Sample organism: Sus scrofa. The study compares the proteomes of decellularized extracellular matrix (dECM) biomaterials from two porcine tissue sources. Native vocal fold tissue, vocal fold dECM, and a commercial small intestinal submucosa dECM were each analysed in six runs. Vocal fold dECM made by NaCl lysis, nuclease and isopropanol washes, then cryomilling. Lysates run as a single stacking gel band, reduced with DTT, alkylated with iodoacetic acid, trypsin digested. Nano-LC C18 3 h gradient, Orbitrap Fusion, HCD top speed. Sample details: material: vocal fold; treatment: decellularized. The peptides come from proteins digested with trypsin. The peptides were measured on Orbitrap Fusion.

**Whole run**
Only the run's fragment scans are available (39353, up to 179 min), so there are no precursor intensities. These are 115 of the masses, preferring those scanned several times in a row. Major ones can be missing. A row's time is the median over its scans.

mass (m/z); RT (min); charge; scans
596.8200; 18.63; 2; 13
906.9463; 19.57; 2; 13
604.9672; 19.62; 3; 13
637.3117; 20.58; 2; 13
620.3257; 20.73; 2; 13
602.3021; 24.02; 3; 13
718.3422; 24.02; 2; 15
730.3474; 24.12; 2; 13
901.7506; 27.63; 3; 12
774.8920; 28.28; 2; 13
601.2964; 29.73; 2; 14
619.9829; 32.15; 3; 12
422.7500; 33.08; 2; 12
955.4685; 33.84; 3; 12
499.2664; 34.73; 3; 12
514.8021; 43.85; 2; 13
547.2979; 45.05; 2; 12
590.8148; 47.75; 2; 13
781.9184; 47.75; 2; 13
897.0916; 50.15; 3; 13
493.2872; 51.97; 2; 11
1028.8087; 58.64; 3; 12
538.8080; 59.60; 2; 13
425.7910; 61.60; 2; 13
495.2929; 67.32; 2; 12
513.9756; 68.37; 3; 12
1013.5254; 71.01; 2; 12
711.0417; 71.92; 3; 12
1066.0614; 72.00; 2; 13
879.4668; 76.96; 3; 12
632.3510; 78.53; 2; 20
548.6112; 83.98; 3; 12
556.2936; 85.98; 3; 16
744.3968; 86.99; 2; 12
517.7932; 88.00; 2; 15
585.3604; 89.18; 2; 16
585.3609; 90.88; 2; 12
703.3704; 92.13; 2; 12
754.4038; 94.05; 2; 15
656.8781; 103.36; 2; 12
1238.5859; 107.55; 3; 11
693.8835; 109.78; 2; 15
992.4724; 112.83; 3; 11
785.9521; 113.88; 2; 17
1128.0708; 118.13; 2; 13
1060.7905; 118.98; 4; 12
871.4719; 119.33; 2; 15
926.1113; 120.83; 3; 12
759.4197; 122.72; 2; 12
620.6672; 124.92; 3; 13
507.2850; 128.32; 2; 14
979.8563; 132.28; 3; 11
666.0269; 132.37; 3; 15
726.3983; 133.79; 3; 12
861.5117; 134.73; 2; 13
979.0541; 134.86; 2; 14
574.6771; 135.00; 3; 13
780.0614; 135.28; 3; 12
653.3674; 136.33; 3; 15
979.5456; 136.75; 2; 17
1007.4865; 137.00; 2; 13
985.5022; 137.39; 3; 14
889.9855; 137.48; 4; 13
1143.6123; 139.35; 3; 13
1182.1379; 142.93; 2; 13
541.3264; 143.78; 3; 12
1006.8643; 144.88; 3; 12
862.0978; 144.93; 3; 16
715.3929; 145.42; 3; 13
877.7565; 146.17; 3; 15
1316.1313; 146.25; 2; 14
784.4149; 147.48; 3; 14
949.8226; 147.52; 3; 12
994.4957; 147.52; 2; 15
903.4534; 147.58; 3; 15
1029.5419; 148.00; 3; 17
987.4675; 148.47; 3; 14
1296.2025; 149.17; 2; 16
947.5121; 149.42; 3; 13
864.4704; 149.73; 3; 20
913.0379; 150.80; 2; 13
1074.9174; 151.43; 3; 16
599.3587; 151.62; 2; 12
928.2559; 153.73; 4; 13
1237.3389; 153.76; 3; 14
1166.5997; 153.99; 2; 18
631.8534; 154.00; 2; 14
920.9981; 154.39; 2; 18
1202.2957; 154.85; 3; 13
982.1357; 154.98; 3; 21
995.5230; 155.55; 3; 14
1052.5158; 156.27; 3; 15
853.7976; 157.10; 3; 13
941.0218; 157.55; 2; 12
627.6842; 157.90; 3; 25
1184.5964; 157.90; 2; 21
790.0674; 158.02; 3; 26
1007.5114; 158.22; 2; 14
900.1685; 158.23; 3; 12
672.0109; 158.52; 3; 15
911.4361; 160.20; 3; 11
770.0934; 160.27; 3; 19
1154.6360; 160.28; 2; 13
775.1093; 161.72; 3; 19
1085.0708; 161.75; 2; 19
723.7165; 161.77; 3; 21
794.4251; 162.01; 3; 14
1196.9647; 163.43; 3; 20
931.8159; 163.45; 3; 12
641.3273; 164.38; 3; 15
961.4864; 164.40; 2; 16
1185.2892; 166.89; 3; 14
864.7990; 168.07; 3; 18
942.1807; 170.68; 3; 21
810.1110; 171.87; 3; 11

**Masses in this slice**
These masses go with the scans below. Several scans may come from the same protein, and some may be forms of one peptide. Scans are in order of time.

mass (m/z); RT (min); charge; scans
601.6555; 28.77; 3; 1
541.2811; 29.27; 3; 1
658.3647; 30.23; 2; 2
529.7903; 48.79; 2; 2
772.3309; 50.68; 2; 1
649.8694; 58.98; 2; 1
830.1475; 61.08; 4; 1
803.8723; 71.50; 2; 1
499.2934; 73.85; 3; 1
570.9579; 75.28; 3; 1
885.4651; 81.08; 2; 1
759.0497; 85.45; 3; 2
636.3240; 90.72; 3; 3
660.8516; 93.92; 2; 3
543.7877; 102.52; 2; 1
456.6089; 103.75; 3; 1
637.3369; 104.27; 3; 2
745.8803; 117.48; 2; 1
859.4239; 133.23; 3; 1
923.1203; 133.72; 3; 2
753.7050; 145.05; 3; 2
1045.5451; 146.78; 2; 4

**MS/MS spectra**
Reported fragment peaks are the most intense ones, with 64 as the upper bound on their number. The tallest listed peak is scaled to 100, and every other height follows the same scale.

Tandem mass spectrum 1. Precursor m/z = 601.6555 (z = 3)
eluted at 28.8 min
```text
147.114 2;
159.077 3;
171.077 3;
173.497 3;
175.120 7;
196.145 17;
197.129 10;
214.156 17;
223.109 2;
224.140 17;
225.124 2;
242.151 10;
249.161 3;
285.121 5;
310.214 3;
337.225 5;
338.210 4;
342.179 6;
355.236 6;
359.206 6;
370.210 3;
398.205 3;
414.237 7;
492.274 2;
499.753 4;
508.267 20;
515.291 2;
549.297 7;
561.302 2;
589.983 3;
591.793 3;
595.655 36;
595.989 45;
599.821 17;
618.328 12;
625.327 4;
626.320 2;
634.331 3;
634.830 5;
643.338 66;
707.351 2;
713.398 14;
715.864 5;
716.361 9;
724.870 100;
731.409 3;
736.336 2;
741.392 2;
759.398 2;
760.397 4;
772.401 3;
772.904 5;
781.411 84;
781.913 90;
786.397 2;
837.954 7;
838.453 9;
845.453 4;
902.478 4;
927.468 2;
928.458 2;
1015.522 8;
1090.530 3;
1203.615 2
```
Explained peaks: 724.870: y13 2+, 781.913: y14 2+ 13C, 781.411: y14 2+, 643.338: y12 2+, 595.989: p-H2O 3+ 13C, 595.655: p-H2O 3+, 599.821: y11 2+, 224.140: b2-H2O, 214.156: a2, 713.398: y7, 242.151: b2, 197.129: VP internal, 716.361: y13-NH3 2+, 838.453: y15 2+ 13C, 175.120: y1, 549.297: y10 2+, 837.954: y15 2+, 359.206: y3, 355.236: b3, 342.179: y3-NH3, 715.864: y13-H2O 2+, 772.904: y14-NH3 2+, 337.225: b3-H2O, 634.830: y12-NH3 2+, 338.210: b3-NH3, 159.077: TG internal, 772.401: y14-H2O 2+, 634.331: y12-H2O 2+, 492.274: y9 2+, 225.124: b2-NH3, 515.291: y5
Leading candidate: QLIYSTNNRPTGVPSR
Confidence in the match: 99%
Close rivals: none
From: a variant or close relative of Ig-like domain-containing protein (A0A8D0YX64)

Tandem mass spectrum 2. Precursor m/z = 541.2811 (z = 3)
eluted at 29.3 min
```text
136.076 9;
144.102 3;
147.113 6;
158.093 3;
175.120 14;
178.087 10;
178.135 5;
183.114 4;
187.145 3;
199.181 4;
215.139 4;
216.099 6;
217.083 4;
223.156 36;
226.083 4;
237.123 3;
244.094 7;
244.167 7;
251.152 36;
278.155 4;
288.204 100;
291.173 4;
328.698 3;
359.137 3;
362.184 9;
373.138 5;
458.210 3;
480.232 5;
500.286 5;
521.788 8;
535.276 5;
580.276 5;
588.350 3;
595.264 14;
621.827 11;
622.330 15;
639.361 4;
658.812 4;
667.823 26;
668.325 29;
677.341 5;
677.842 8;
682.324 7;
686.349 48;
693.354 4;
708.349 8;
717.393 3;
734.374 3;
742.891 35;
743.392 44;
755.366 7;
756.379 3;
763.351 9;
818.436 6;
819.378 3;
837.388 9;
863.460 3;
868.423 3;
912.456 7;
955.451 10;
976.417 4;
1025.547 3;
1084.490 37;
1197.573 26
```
Explained peaks: 288.204: y2, 686.349: y12 2+, 743.392: y13 2+ 13C, 251.152: b2, 223.156: a2, 742.891: y13 2+, 668.325: b12 2+ 13C, 667.823: b12 2+, 622.330: y11 2+ 13C, 175.120: y1, 621.827: y11 2+, 362.184: b3-H2O, 677.842: y12-NH3 2+, 521.788: y9 2+, 912.456: y8-NH3, 580.276: b5, 535.276: p-H2O 3+, 677.341: y12-H2O 2+, 500.286: y4, 658.812: b12-H2O 2+, 693.354: b6, 217.083: SE internal, 639.361: y5-NH3, 1025.547: y9-NH3, 734.374: y13-NH3 2+, 158.093: y1-NH3, 328.698: y5 2+
Leading candidate: HLEAELGSERPDLR
Confidence in the match: 99%
Close rivals: none
From: Sepiapterin reductase (SPR, A0A480ZCU6)

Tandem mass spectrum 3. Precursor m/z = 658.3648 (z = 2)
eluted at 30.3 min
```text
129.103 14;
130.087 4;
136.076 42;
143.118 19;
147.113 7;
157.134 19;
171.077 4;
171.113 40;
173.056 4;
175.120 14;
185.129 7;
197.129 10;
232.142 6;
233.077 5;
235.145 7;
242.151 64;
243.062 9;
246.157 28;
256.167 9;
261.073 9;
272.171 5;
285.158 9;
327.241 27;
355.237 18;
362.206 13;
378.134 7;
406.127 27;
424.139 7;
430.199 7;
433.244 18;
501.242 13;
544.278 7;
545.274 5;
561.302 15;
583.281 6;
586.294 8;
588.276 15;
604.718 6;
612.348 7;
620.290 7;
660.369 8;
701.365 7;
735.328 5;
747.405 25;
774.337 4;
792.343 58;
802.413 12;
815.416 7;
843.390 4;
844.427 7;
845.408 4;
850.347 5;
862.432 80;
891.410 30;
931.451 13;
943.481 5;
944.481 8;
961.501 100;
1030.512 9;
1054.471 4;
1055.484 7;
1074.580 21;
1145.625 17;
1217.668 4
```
Explained peaks: 961.501: y9, 862.432: y8, 242.151: b3, 171.113: b2, 327.241: a4, 747.405: y7, 1074.580: y10, 157.134: AI-CO internal, 143.118: a2, 355.237: b4, 433.244: y4, 1145.625: y11, 561.302: y5, 129.103: y1-H2O, 362.206: y3, 256.167: AAI internal, 660.369: y6, 944.481: y9-NH3, 844.427: y8-H2O, 147.113: y1, 185.129: AI internal, 544.278: y5-NH3, 430.199: DSVQ internal, 943.481: y9-H2O, 845.408: y8-NH3, 130.087: y1-NH3
Leading candidate: VAAIVDSVQASQK
Confidence in the match: 99%
Close rivals: none
From: Muscle-restricted coiled-coil protein (A0A8D0MW64)

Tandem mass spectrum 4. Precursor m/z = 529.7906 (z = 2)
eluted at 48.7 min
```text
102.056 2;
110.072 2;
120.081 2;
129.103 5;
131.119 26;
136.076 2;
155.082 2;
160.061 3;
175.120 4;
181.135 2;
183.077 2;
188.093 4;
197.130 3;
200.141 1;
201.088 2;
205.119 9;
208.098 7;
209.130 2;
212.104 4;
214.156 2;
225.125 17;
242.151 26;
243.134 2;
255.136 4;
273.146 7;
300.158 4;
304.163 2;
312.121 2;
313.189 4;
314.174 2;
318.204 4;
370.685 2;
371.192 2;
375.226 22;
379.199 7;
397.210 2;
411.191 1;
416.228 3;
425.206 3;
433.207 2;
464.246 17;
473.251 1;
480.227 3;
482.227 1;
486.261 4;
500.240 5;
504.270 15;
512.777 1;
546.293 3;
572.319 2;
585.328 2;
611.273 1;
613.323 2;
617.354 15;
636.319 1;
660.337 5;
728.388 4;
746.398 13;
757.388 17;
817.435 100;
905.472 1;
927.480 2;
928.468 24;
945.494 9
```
Explained peaks: 817.435: y7, 242.151: b2, 928.468: y8-NH3, 464.246: y8-H2O 2+, 225.125: b2-NH3, 617.354: y5, 746.398: y6, 945.494: y8, 175.120: y1, 313.189: b3, 728.388: y6-H2O, 425.206: b4-NH3, 201.088: AE internal, 927.480: y8-H2O, 214.156: a2, 183.077: AE-H2O internal, 102.056: E immonium, 473.251: y8 2+
Leading candidate: LQAEASQRR
Confidence in the match: 95%
Close rivals: none
From: Spectrin beta, non-erythrocytic 5 (SPTBN5, A0A8W4FBX1)

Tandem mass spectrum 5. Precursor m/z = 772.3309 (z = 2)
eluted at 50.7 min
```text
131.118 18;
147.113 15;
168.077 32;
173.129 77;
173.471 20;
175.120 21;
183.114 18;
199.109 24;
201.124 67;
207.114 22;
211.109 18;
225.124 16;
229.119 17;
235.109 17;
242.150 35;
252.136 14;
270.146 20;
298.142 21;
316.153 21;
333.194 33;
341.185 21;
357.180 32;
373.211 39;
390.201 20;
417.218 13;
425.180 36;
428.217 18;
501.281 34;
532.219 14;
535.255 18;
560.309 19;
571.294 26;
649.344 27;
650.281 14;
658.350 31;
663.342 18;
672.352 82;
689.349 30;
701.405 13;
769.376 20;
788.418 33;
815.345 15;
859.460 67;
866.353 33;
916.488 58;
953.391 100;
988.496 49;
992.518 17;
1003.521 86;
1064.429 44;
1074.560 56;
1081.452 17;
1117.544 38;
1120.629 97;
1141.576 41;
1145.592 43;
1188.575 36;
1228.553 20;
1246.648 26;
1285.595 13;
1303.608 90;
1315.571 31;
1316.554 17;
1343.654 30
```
Explained peaks: 953.391: y8, 201.124: a2, 1064.429: y9-NH3, 333.194: y2, 866.353: y7, 298.142: b3-H2O, 316.153: b3, 211.109: b2-H2O, 535.255: y4, 1081.452: y9, 229.119: b2, 147.113: y1, 532.219: y9-H2O 2+, 650.281: y5
Leading candidate: EVSFQSTDDSDWK
Confidence in the match: 99%
Close rivals: none
From: Complement component 1 Q subcomponent-binding protein, mitochondrial (C1QBP, A0A0D5BWD2)

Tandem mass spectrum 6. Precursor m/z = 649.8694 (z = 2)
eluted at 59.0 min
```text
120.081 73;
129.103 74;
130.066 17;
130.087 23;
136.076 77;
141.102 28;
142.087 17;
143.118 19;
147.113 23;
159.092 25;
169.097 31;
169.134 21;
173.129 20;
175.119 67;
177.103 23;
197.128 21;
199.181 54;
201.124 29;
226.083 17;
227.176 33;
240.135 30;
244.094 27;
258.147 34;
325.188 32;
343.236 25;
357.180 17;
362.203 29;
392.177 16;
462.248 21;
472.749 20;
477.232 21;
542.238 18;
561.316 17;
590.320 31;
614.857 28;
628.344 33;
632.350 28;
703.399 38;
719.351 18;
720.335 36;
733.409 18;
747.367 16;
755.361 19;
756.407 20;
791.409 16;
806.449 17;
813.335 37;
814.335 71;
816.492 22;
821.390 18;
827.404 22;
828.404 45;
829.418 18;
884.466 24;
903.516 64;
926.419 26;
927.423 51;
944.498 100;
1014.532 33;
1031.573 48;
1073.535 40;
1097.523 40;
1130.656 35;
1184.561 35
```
Explained peaks: 129.103: y1-H2O, 903.516: y9, 1031.573: y10, 703.399: y7, 1130.656: y11, 258.147: y3-NH3, 325.188: PVQ internal, 169.097: b2, 590.320: y6, 362.203: y4, 141.102: a2, 130.087: y1-NH3, 147.113: y1, 816.492: y8, 477.232: y5
Leading candidate: APVQSILLDSAGK
Confidence in the match: 99%
Close rivals: none
From: All-trans-retinol 13,14-reductase (RETSAT, A0A8D1LV44)

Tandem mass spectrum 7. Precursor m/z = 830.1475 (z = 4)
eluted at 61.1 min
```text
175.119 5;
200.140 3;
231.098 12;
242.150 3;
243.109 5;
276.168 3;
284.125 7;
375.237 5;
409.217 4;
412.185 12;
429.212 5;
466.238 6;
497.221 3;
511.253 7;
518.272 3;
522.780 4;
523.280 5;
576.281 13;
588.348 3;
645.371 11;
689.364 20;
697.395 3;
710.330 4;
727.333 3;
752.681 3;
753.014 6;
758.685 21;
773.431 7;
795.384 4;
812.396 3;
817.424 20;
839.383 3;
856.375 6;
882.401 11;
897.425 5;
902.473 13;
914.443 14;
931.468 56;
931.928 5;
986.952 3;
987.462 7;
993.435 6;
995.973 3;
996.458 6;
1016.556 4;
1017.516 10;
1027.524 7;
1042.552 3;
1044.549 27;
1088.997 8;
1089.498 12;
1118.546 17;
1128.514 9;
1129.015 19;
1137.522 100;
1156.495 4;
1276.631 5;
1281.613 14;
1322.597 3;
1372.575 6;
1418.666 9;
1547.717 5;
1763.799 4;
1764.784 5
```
Explained peaks: 1137.522: y20 2+, 931.468: b8, 1044.549: b9, 758.685: y20 3+, 689.364: b6, 817.424: b7, 1129.015: y20-NH3 2+, 1118.546: y10, 914.443: b8-NH3, 1281.613: y11, 576.281: b5, 902.473: y8, 1089.498: y19 2+ 13C, 412.185: b4-NH3, 645.371: y6, 882.401: y15 2+, 1418.666: y12, 1128.514: y20-H2O 2+, 1088.997: y19 2+, 773.431: y7, 511.253: PGEQV internal, 1027.524: b9-NH3, 284.125: PGE internal, 987.462: y17-H2O 2+ 13C, 466.238: b8 2+, 375.237: y3, 429.212: b4, 931.928: y16 2+, 1547.717: y13, 243.109: QN internal, 175.119: y1, 523.280: b9 2+ 13C, 522.780: b9 2+, 1763.799: y15, 409.217: b7 2+, 1016.556: a9, 276.168: y2, 588.348: y5, 986.952: y17-H2O 2+, 242.150: LQ internal, 995.973: y17 2+
Leading candidate: KGNEFLQNIPGEQVSEEHYTDEQGNVVTR
Confidence in the match: 99%
Close rivals: none
From: Ankyrin-1 (A0A8D1Q199)

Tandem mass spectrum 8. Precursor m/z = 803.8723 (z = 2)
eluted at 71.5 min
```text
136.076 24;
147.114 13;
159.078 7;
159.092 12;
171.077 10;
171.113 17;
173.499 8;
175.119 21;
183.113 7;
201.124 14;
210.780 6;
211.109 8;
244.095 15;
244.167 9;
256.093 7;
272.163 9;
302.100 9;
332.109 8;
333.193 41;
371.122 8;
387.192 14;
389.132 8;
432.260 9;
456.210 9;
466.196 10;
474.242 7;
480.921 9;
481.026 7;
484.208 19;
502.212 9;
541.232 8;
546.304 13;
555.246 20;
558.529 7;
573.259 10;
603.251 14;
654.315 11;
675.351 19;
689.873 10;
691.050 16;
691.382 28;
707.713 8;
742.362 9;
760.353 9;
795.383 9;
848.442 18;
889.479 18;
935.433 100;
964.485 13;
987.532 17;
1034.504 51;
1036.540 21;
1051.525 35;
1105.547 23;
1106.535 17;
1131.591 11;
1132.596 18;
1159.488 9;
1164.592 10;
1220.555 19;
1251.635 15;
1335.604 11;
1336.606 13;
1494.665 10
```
Explained peaks: 935.433: y7, 1034.504: y8, 333.193: y2, 1105.547: y9, 555.246: b6-H2O, 484.208: b5-H2O, 1220.555: y10, 675.351: y5, 171.113: b2, 244.095: EN internal, 387.192: b4, 546.304: y4, 147.114: y1, 1336.606: y11 13C, 159.092: W immonium, 1335.604: y11, 654.315: b7-H2O, 573.259: b6, 302.100: DDA internal, 244.167: a3, 502.212: b5, 272.163: b3, 432.260: y3, 389.132: GTDD internal, 332.109: TDD internal, 159.078: GT internal
Leading candidate: LGTDDAVMEENVWK
Confidence in the match: 99%
Close rivals: none
From: Secretagogin (SCGN, Q06A97)

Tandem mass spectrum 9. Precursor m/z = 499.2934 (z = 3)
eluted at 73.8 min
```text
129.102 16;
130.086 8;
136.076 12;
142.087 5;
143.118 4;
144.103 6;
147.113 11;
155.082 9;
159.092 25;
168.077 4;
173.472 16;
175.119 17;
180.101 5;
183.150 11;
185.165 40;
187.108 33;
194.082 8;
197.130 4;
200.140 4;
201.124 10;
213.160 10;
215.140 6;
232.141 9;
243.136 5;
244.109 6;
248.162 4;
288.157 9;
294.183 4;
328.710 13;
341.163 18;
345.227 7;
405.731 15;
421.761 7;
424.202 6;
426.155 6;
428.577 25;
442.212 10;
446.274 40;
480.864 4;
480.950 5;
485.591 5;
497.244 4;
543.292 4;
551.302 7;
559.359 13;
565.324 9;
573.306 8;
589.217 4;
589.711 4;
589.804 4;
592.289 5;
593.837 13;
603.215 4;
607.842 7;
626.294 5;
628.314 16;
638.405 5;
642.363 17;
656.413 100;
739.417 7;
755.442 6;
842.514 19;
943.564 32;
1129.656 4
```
Explained peaks: 656.413: y6, 446.274: y4, 185.165: a2, 943.564: y8, 428.577: y11 3+, 159.092: W immonium, 842.514: y7, 341.163: PGW internal, 175.119: y1, 642.363: y11 2+, 628.314: PGWTK[+58.0055] internal, 593.837: y10 2+, 559.359: y5, 328.710: y6 2+, 442.212: PGWT internal, 213.160: b2, 288.157: TK[+58.0055] internal, 155.082: PG internal, 232.141: y2, 565.324: y9 2+, 345.227: y3, 421.761: y7 2+, 244.109: GW internal, 215.140: IT internal, 638.405: y6-H2O, 197.130: VP internal
Leading candidate: LVPGWTK[+58.0055]PITIGR
Confidence in the match: 75%
Close rivals: none
From: Isocitrate dehydrogenase [NADP], mitochondrial (IDH2, P33198), if the peptide is right

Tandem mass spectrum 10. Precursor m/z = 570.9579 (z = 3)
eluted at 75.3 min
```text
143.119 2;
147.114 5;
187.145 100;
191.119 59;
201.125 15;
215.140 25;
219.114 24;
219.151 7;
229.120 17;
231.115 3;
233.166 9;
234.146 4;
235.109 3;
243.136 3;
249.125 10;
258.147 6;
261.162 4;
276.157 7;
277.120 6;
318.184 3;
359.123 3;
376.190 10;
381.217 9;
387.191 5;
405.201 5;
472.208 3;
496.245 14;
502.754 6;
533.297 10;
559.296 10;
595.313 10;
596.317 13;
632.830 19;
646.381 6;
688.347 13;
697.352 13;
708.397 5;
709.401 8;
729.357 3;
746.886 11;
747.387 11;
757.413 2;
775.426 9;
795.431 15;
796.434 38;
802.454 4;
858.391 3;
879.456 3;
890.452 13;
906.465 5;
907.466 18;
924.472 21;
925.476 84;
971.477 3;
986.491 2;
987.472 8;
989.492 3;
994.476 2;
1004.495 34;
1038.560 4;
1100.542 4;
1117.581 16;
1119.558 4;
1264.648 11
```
Explained peaks: 191.119: a2, 1004.495: y8, 219.114: b2, 632.830: y10 2+, 1117.581: y9, 890.452: y7, 697.352: y11 2+, 688.347: y11-H2O 2+, 747.387: y12 2+ 13C, 1264.648: y10, 746.886: y12 2+, 559.296: y9 2+, 533.297: y4, 376.190: FVE internal, 775.426: y6, 987.472: y8-NH3, 276.157: y2, 258.147: y2-H2O, 502.754: y8 2+, 646.381: y5, 387.191: y3-H2O, 405.201: y3, 147.114: y1, 318.184: b3, 359.123: NDE internal, 472.208: LNDE internal, 986.491: y8-H2O, 757.413: y6-H2O
Leading candidate: AFVEFLNDEIKEEK
Confidence in the match: 99%
Close rivals: none
From: Complement component 1 Q subcomponent-binding protein, mitochondrial (C1QBP, A0A0D5BWD2)
Apparently also in the isolation window: TLESLVDFSK (2+), giving 215.140: b2, 234.146: y2, 381.217: y3, 496.245: y4, 595.313: y5, 708.397: y6, 795.431: y7, 924.472: y8

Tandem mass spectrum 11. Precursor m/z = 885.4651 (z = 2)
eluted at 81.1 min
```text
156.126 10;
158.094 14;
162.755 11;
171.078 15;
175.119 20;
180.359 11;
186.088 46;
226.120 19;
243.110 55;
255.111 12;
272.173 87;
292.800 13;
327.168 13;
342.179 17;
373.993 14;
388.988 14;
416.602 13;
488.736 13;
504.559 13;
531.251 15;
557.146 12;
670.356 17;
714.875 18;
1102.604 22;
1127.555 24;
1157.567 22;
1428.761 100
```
Explained peaks: 1428.761: y13, 272.173: y2, 243.110: b3, 186.088: b2, 1102.604: y10, 175.119: y1, 226.120: PQ internal, 342.179: b4, 158.094: a2, 327.168: PQT internal
Leading candidate: NAGVPQTLMVITSADPR
Confidence in the match: 90%
Close rivals: none
From: Collagen alpha-5(VI) chain (COL6A5, A0A8D1H7U8)

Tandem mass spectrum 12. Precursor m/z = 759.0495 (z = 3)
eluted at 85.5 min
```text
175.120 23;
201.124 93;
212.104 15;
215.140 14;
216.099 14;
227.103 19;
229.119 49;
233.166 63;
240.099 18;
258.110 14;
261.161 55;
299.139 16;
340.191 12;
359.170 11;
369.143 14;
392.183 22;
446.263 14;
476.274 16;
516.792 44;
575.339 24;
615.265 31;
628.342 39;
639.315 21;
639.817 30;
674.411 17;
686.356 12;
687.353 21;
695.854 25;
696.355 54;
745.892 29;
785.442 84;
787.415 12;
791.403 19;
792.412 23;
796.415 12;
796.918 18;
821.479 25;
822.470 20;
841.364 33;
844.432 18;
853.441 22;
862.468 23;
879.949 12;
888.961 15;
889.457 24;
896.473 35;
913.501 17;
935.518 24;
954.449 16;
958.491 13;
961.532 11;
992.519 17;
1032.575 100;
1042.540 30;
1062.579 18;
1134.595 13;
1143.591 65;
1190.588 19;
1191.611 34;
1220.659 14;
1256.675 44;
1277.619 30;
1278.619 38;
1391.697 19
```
Explained peaks: 1032.575: y9, 201.124: a2, 229.119: b2, 516.792: y9 2+, 841.364: b7, 615.265: b5, 821.479: y7, 935.518: y8, 575.339: y5, 674.411: y6, 476.274: y4, 954.449: b8, 1220.659: y11, 686.356: PNFVVE internal, 340.191: PEL internal, 359.170: PNF internal
Leading candidate: VEEQEPELTSTPNFVVEVTK
Confidence in the match: 99%
Close rivals: none
From: Complement component 1 Q subcomponent-binding protein, mitochondrial (C1QBP, A0A0D5BWD2)

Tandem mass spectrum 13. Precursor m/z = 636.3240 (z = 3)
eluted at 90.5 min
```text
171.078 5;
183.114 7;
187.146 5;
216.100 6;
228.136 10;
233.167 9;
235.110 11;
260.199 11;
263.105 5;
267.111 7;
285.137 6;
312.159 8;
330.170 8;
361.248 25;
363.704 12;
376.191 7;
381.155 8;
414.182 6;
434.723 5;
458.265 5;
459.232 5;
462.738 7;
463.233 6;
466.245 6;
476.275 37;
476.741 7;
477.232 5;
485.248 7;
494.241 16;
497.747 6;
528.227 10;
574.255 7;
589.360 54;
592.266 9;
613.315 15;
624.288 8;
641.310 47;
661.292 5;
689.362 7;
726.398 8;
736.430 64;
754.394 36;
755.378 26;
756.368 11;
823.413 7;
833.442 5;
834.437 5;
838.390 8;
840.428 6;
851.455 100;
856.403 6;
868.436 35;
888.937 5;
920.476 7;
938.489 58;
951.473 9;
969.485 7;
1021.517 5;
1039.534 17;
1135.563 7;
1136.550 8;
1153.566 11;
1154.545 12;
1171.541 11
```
Explained peaks: 851.455: y7, 736.430: y6, 938.489: y8, 589.360: y5, 641.310: b5, 476.275: y4, 754.394: b6, 868.436: b7, 361.248: y3, 1039.534: y9, 494.241: b4, 613.315: a5, 235.110: DF-CO internal, 1171.541: b10, 260.199: y2, 528.227: NEHF internal, 228.136: b2, 951.473: b8-H2O, 330.170: LDT internal, 1136.550: y10-NH3, 381.155: NEH internal, 726.398: a6, 624.288: b5-NH3, 312.159: LDT-H2O internal, 376.191: DFL internal, 969.485: b8, 267.111: EH internal, 485.248: b8 2+, 1135.563: y10-H2O, 920.476: y8-H2O, 414.182: EHF internal, 840.428: y14 2+, 216.100: NT internal, 466.245: a4, 285.137: HF internal, 1021.517: y9-H2O, 434.723: b7 2+, 888.937: y15-NH3 2+, 834.437: y7-NH3, 263.105: DF internal, 458.265: y4-H2O, 833.442: y7-H2O
Leading candidate: LNEHFLNTSDFLDTIK
Confidence in the match: 99%
Close rivals: none
From: Isocitrate dehydrogenase [NADP], mitochondrial (IDH2, P33198)

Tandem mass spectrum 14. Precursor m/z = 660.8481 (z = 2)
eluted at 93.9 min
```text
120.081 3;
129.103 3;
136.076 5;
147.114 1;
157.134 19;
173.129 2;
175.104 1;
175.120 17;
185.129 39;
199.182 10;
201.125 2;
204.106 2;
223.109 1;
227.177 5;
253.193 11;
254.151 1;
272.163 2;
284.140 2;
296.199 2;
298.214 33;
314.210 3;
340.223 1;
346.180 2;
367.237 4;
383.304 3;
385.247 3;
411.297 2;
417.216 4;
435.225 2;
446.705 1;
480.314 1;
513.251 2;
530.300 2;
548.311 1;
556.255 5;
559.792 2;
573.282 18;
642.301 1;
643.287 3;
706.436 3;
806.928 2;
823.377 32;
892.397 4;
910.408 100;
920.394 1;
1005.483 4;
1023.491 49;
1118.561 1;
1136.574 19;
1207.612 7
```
Explained peaks: 910.408: y7, 1023.491: y8, 185.129: b2, 298.214: b3, 823.377: y6, 157.134: a2, 1136.574: y9, 573.282: y4, 175.120: y1, 199.182: LL-CO internal, 1207.612: y10, 136.076: Y immonium, 227.177: LL internal, 556.255: y4-NH3, 892.397: y7-H2O, 1005.483: y8-H2O, 385.247: ALLS internal, 314.210: LLS internal, 383.304: a4, 643.287: y5-NH3, 296.199: LLS-H2O internal, 201.125: LS internal, 173.129: LS-CO internal, 284.140: PW internal, 559.792: y9-H2O 2+, 411.297: b4, 446.705: y7-H2O 2+, 1118.561: y9-H2O, 642.301: y5-H2O, 480.314: b5-H2O
Leading candidate: IALLSYSPWDR
Confidence in the match: 99%
Close rivals: none
From: Collagen alpha-5(VI) chain (COL6A5, A0A8D1H7U8)

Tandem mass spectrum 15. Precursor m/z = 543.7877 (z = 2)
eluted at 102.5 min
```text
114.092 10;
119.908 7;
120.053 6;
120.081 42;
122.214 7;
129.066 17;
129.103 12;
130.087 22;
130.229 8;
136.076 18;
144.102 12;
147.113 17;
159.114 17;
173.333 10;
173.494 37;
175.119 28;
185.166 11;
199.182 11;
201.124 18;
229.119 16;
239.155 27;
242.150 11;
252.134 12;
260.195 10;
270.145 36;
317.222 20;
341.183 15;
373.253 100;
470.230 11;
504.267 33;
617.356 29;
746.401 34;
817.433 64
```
Against scan 4, this peptide measures about 27.99 Da heavier. Shared peaks include that scan's y1, y5, y6 and y7. Moved by the same mass: scan 4's b2 to 270.145, b3 to 341.183.
Explained peaks: 817.433: y7, 270.145: b2, 746.401: y6, 617.356: y5, 175.119: y1, 341.183: b3, 252.134: b2-H2O, 242.150: a2, 470.230: b4, 114.092: a1
Leading candidate: [+27.9949]-LQAEASQRR
Confidence in the match: 85%
Close rivals: none
From: Spectrin beta, non-erythrocytic 5 (SPTBN5, A0A8W4FBX1)

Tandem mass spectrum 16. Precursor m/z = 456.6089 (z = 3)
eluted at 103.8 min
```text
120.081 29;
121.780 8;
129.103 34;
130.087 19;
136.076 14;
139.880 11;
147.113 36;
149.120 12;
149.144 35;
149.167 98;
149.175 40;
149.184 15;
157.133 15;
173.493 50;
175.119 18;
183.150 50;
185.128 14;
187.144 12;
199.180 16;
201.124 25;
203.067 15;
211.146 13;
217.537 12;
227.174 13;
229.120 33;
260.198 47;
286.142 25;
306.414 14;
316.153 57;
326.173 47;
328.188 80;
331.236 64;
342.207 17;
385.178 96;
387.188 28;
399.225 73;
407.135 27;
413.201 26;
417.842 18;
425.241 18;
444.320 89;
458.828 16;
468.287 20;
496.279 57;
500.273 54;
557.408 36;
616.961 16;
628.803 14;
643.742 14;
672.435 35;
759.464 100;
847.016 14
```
Explained peaks: 759.464: y7, 444.320: y4, 328.188: b3, 399.225: b4, 331.236: y3, 316.153: ISD internal, 496.279: b5, 260.198: y2, 147.113: y1, 557.408: y5, 672.435: y6, 129.103: y1-H2O, 229.120: b2, 201.124: a2, 286.142: DVA internal, 468.287: a5, 130.087: y1-NH3, 342.207: DII internal
Leading candidate: LDVAPISDIIAIK
Confidence in the match: 99%
Close rivals: none
From: Electron transfer flavoprotein subunit alpha (A0A480V4D8)

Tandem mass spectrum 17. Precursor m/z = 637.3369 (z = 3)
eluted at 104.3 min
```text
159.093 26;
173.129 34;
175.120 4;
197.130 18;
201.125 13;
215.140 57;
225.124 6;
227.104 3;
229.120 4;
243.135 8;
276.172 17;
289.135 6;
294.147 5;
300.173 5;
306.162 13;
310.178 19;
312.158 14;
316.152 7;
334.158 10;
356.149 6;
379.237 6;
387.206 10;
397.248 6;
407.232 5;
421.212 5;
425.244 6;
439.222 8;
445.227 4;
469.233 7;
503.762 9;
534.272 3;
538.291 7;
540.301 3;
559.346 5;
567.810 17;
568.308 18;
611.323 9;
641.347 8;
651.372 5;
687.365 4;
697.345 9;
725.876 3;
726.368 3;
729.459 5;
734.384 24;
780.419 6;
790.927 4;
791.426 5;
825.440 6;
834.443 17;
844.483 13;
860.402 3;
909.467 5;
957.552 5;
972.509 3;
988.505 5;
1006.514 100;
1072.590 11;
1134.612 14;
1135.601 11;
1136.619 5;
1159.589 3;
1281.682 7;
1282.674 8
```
Explained peaks: 1006.514: y8, 215.140: a2, 159.093: W immonium, 734.384: y11 2+, 310.178: y2, 568.308: y9 2+ 13C, 567.810: y9 2+, 276.172: FK internal, 834.443: y13 2+, 312.158: b3-H2O, 1134.612: y9, 306.162: WF-CO internal, 387.206: SLW internal, 334.158: WF internal, 611.323: b5-H2O, 697.345: PEELVE internal, 503.762: y8 2+, 439.222: y3, 641.347: y10 2+, 1282.674: y10 13C, 243.135: b2, 1281.682: y10, 538.291: y4, 469.233: PEEL internal, 225.124: b2-H2O, 356.149: PEE internal, 425.244: b4-H2O, 780.419: y6, 825.440: y13-H2O 2+, 421.212: y3-H2O, 909.467: y7, 300.173: LW internal, 791.426: y12 2+ 13C, 988.505: y8-H2O, 651.372: y5, 790.927: y12 2+, 229.120: VE internal, 725.876: y11-NH3 2+, 534.272: SLWF internal, 227.104: PE internal
Leading candidate: EISLWFKPEELVEYK
Confidence in the match: 99%
Close rivals: none
From: Nucleoside diphosphate kinase B (NME2, Q2EN76)
Apparently also in the isolation window: SLDLDGIIAEVK (2+), giving 201.125: b2, 316.152: b3, 559.346: y5, 729.459: y7, 844.483: y8, 1072.590: y10

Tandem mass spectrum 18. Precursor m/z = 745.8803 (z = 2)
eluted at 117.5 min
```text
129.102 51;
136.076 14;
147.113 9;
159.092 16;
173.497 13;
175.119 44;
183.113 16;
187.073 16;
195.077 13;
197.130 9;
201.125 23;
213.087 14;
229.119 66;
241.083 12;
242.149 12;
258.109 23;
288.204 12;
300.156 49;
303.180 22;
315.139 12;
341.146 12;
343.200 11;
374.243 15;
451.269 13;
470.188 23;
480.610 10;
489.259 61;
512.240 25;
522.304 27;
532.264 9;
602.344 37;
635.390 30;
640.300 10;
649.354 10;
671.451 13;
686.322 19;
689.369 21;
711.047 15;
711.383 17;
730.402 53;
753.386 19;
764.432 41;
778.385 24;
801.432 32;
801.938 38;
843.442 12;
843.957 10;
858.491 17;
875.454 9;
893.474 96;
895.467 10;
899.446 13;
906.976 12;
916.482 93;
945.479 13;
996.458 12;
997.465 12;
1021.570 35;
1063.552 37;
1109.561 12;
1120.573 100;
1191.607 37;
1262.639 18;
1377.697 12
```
Explained peaks: 1120.573: y8, 916.482: y6, 229.119: b2, 489.259: y3, 730.402: y5, 300.156: b3, 175.119: y1, 1191.607: y9, 602.344: y4, 1063.552: y7, 201.125: a2, 258.109: DAA internal, 303.180: y2, 1262.639: y10, 159.092: W immonium, 187.073: DA internal, 899.446: y6-NH3, 242.149: QI internal
Leading candidate: LDAAGFWQIWQR
Confidence in the match: 99%
Close rivals: none
From: Secretagogin (SCGN, Q06A97)

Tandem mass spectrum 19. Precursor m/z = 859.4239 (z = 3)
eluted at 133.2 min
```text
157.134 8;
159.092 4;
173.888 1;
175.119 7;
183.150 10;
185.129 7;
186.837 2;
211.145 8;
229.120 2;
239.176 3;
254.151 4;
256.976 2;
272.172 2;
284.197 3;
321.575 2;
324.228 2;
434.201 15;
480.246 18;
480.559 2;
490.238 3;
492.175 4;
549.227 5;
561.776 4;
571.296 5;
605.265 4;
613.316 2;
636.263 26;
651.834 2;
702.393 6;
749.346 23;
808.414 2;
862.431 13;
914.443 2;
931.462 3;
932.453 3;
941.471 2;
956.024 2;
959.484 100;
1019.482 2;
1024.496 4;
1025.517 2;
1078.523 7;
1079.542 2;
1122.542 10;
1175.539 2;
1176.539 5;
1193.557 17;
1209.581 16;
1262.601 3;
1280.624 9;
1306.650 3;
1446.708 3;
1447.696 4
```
Explained peaks: 959.484: y9, 636.263: y6, 749.346: y7, 480.246: y9 2+, 1209.581: y11, 434.201: y4, 862.431: y8, 1122.542: y10, 183.150: PL-CO internal, 1280.624: y12, 211.145: PL internal, 157.134: a2, 185.129: b2, 175.119: y1, 702.393: b7, 571.296: b6-H2O, 549.227: y5, 561.776: y10 2+, 284.197: b3, 1262.601: y12-H2O, 324.228: PLI internal, 941.471: y9-H2O, 229.120: LD internal
Leading candidate: ALVSSMLDTFDIASYPLISDSGDR selected as M+3
Confidence in the match: 99%
Close rivals: none
From: Collagen alpha-5(VI) chain (COL6A5, A0A8D1H7U8)

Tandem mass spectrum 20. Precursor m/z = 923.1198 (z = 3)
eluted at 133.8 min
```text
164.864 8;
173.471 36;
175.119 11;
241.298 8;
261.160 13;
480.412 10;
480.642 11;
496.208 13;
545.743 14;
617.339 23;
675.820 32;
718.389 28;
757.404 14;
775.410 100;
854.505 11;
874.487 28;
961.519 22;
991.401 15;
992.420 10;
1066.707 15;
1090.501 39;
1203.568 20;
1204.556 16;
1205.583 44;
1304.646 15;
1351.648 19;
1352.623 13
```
Explained peaks: 775.410: y7, 1205.583: y11, 675.820: b12 2+, 718.389: y6, 874.487: y8, 617.339: y5, 961.519: y9, 1203.568: b11, 991.401: b9, 1304.646: y12, 545.743: b10 2+, 757.404: y7-H2O, 261.160: IF internal, 496.208: b9 2+, 175.119: y1
Leading candidate: AC[+58.0055]EKDSLADVIFLVDESVGTSQNLR
Confidence in the match: 99%
Close rivals: none
From: Collagen alpha-5(VI) chain (COL6A5, A0A8D1H7U8)

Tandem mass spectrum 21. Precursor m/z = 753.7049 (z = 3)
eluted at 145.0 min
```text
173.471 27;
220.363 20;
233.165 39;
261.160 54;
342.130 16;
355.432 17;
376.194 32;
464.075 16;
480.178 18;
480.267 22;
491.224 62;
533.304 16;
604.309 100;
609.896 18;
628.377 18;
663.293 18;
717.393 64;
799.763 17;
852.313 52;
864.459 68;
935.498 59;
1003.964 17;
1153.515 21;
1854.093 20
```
Explained peaks: 604.309: y5, 864.459: y7, 717.393: y6, 491.224: y4, 935.498: y8, 261.160: b2, 233.165: a2, 376.194: y3, 342.130: PED internal
Leading candidate: IFLPEDTYMDVAFLLDNSR
Confidence in the match: 90%
Close rivals: none
From: Collagen alpha-5(VI) chain (COL6A5, A0A8D1H7U8)

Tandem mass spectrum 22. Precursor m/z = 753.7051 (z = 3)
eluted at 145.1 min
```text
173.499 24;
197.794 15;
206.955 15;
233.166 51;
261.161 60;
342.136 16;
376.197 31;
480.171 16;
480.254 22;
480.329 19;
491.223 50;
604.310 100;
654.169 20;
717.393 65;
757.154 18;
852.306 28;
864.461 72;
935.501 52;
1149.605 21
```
The same precursor as scan 21 and at about the same time. Shared peaks include that scan's b2, y3, y4, y5, y6, y7 and y8.
Explained peaks: 604.310: y5, 864.461: y7, 717.393: y6, 261.161: b2, 935.501: y8, 233.166: a2, 491.223: y4, 376.197: y3, 1149.605: y10
Leading candidate: IFLPEDTYMDVAFLLDNSR
Confidence in the match: 90%
Close rivals: none
From: Collagen alpha-5(VI) chain (COL6A5, A0A8D1H7U8)

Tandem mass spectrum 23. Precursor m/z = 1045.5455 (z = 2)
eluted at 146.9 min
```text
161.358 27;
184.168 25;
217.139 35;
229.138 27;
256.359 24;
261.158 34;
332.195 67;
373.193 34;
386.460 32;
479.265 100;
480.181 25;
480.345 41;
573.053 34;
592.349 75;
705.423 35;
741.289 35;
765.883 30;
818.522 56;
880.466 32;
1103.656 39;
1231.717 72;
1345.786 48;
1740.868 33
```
Explained peaks: 479.265: y4, 592.349: y5, 1231.717: y11, 332.195: y3, 818.522: y7, 1103.656: y10, 217.139: a2, 261.158: y2, 373.193: b3
Leading candidate: MLQEDELQDAVLLLFANK
Confidence in the match: 99%
Close rivals: none
From: ADP-ribosylation factor (ARF4, A0A287A1M9)

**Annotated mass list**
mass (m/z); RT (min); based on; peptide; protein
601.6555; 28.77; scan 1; QLIYSTNNRPTGVPSR; a variant or close relative of Ig-like domain-containing protein (A0A8D0YX64)
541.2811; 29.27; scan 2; HLEAELGSERPDLR; SPR
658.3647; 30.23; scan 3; VAAIVDSVQASQK; Muscle-restricted coiled-coil protein (A0A8D0MW64)
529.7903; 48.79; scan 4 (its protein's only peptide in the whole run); LQAEASQRR; SPTBN5 (rests on one peptide)
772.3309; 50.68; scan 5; EVSFQSTDDSDWK; C1QBP
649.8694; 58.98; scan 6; APVQSILLDSAGK; RETSAT
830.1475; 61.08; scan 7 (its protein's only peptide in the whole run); KGNEFLQNIPGEQVSEEHYTDEQGNVVTR; Ankyrin-1 (A0A8D1Q199) (rests on one peptide)
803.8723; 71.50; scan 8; LGTDDAVMEENVWK; SCGN
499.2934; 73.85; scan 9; LVPGWTK[+58.0055]PITIGR (uncertain); IDH2, if the peptide is right
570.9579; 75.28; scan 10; AFVEFLNDEIKEEK; C1QBP
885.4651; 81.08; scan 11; NAGVPQTLMVITSADPR; COL6A5
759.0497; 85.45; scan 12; VEEQEPELTSTPNFVVEVTK; C1QBP
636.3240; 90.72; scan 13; LNEHFLNTSDFLDTIK; IDH2
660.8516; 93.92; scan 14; IALLSYSPWDR; COL6A5
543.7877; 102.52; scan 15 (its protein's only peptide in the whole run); [+27.9949]-LQAEASQRR; SPTBN5 (rests on one peptide)
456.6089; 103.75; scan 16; LDVAPISDIIAIK; Electron transfer flavoprotein subunit alpha (A0A480V4D8)
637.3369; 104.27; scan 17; EISLWFKPEELVEYK; NME2
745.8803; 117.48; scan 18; LDAAGFWQIWQR; SCGN
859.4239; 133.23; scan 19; ALVSSMLDTFDIASYPLISDSGDR selected as M+3; COL6A5
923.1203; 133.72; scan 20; AC[+58.0055]EKDSLADVIFLVDESVGTSQNLR; COL6A5
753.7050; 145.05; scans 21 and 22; IFLPEDTYMDVAFLLDNSR; COL6A5
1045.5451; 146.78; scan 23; MLQEDELQDAVLLLFANK; ARF4

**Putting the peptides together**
- Scans 5, 10 and 12: 3 peptides of Complement component 1 Q subcomponent-binding protein, mitochondrial (C1QBP, A0A0D5BWD2). These scans cover residues 81-94, 155-174 and 207-219 of its 281 residues.
- Scans 8 and 18: 2 peptides of Secretagogin (SCGN, Q06A97). These scans cover residues 12-23 and 48-61 of its 276 residues.
- Scans 11, 14, 19, 20, 21 and 22: 5 peptides of Collagen alpha-5(VI) chain (COL6A5, A0A8D1H7U8). These scans cover residues 223-247, 1097-1113, 1948-1966 and 1978-2012 of its 2593 residues.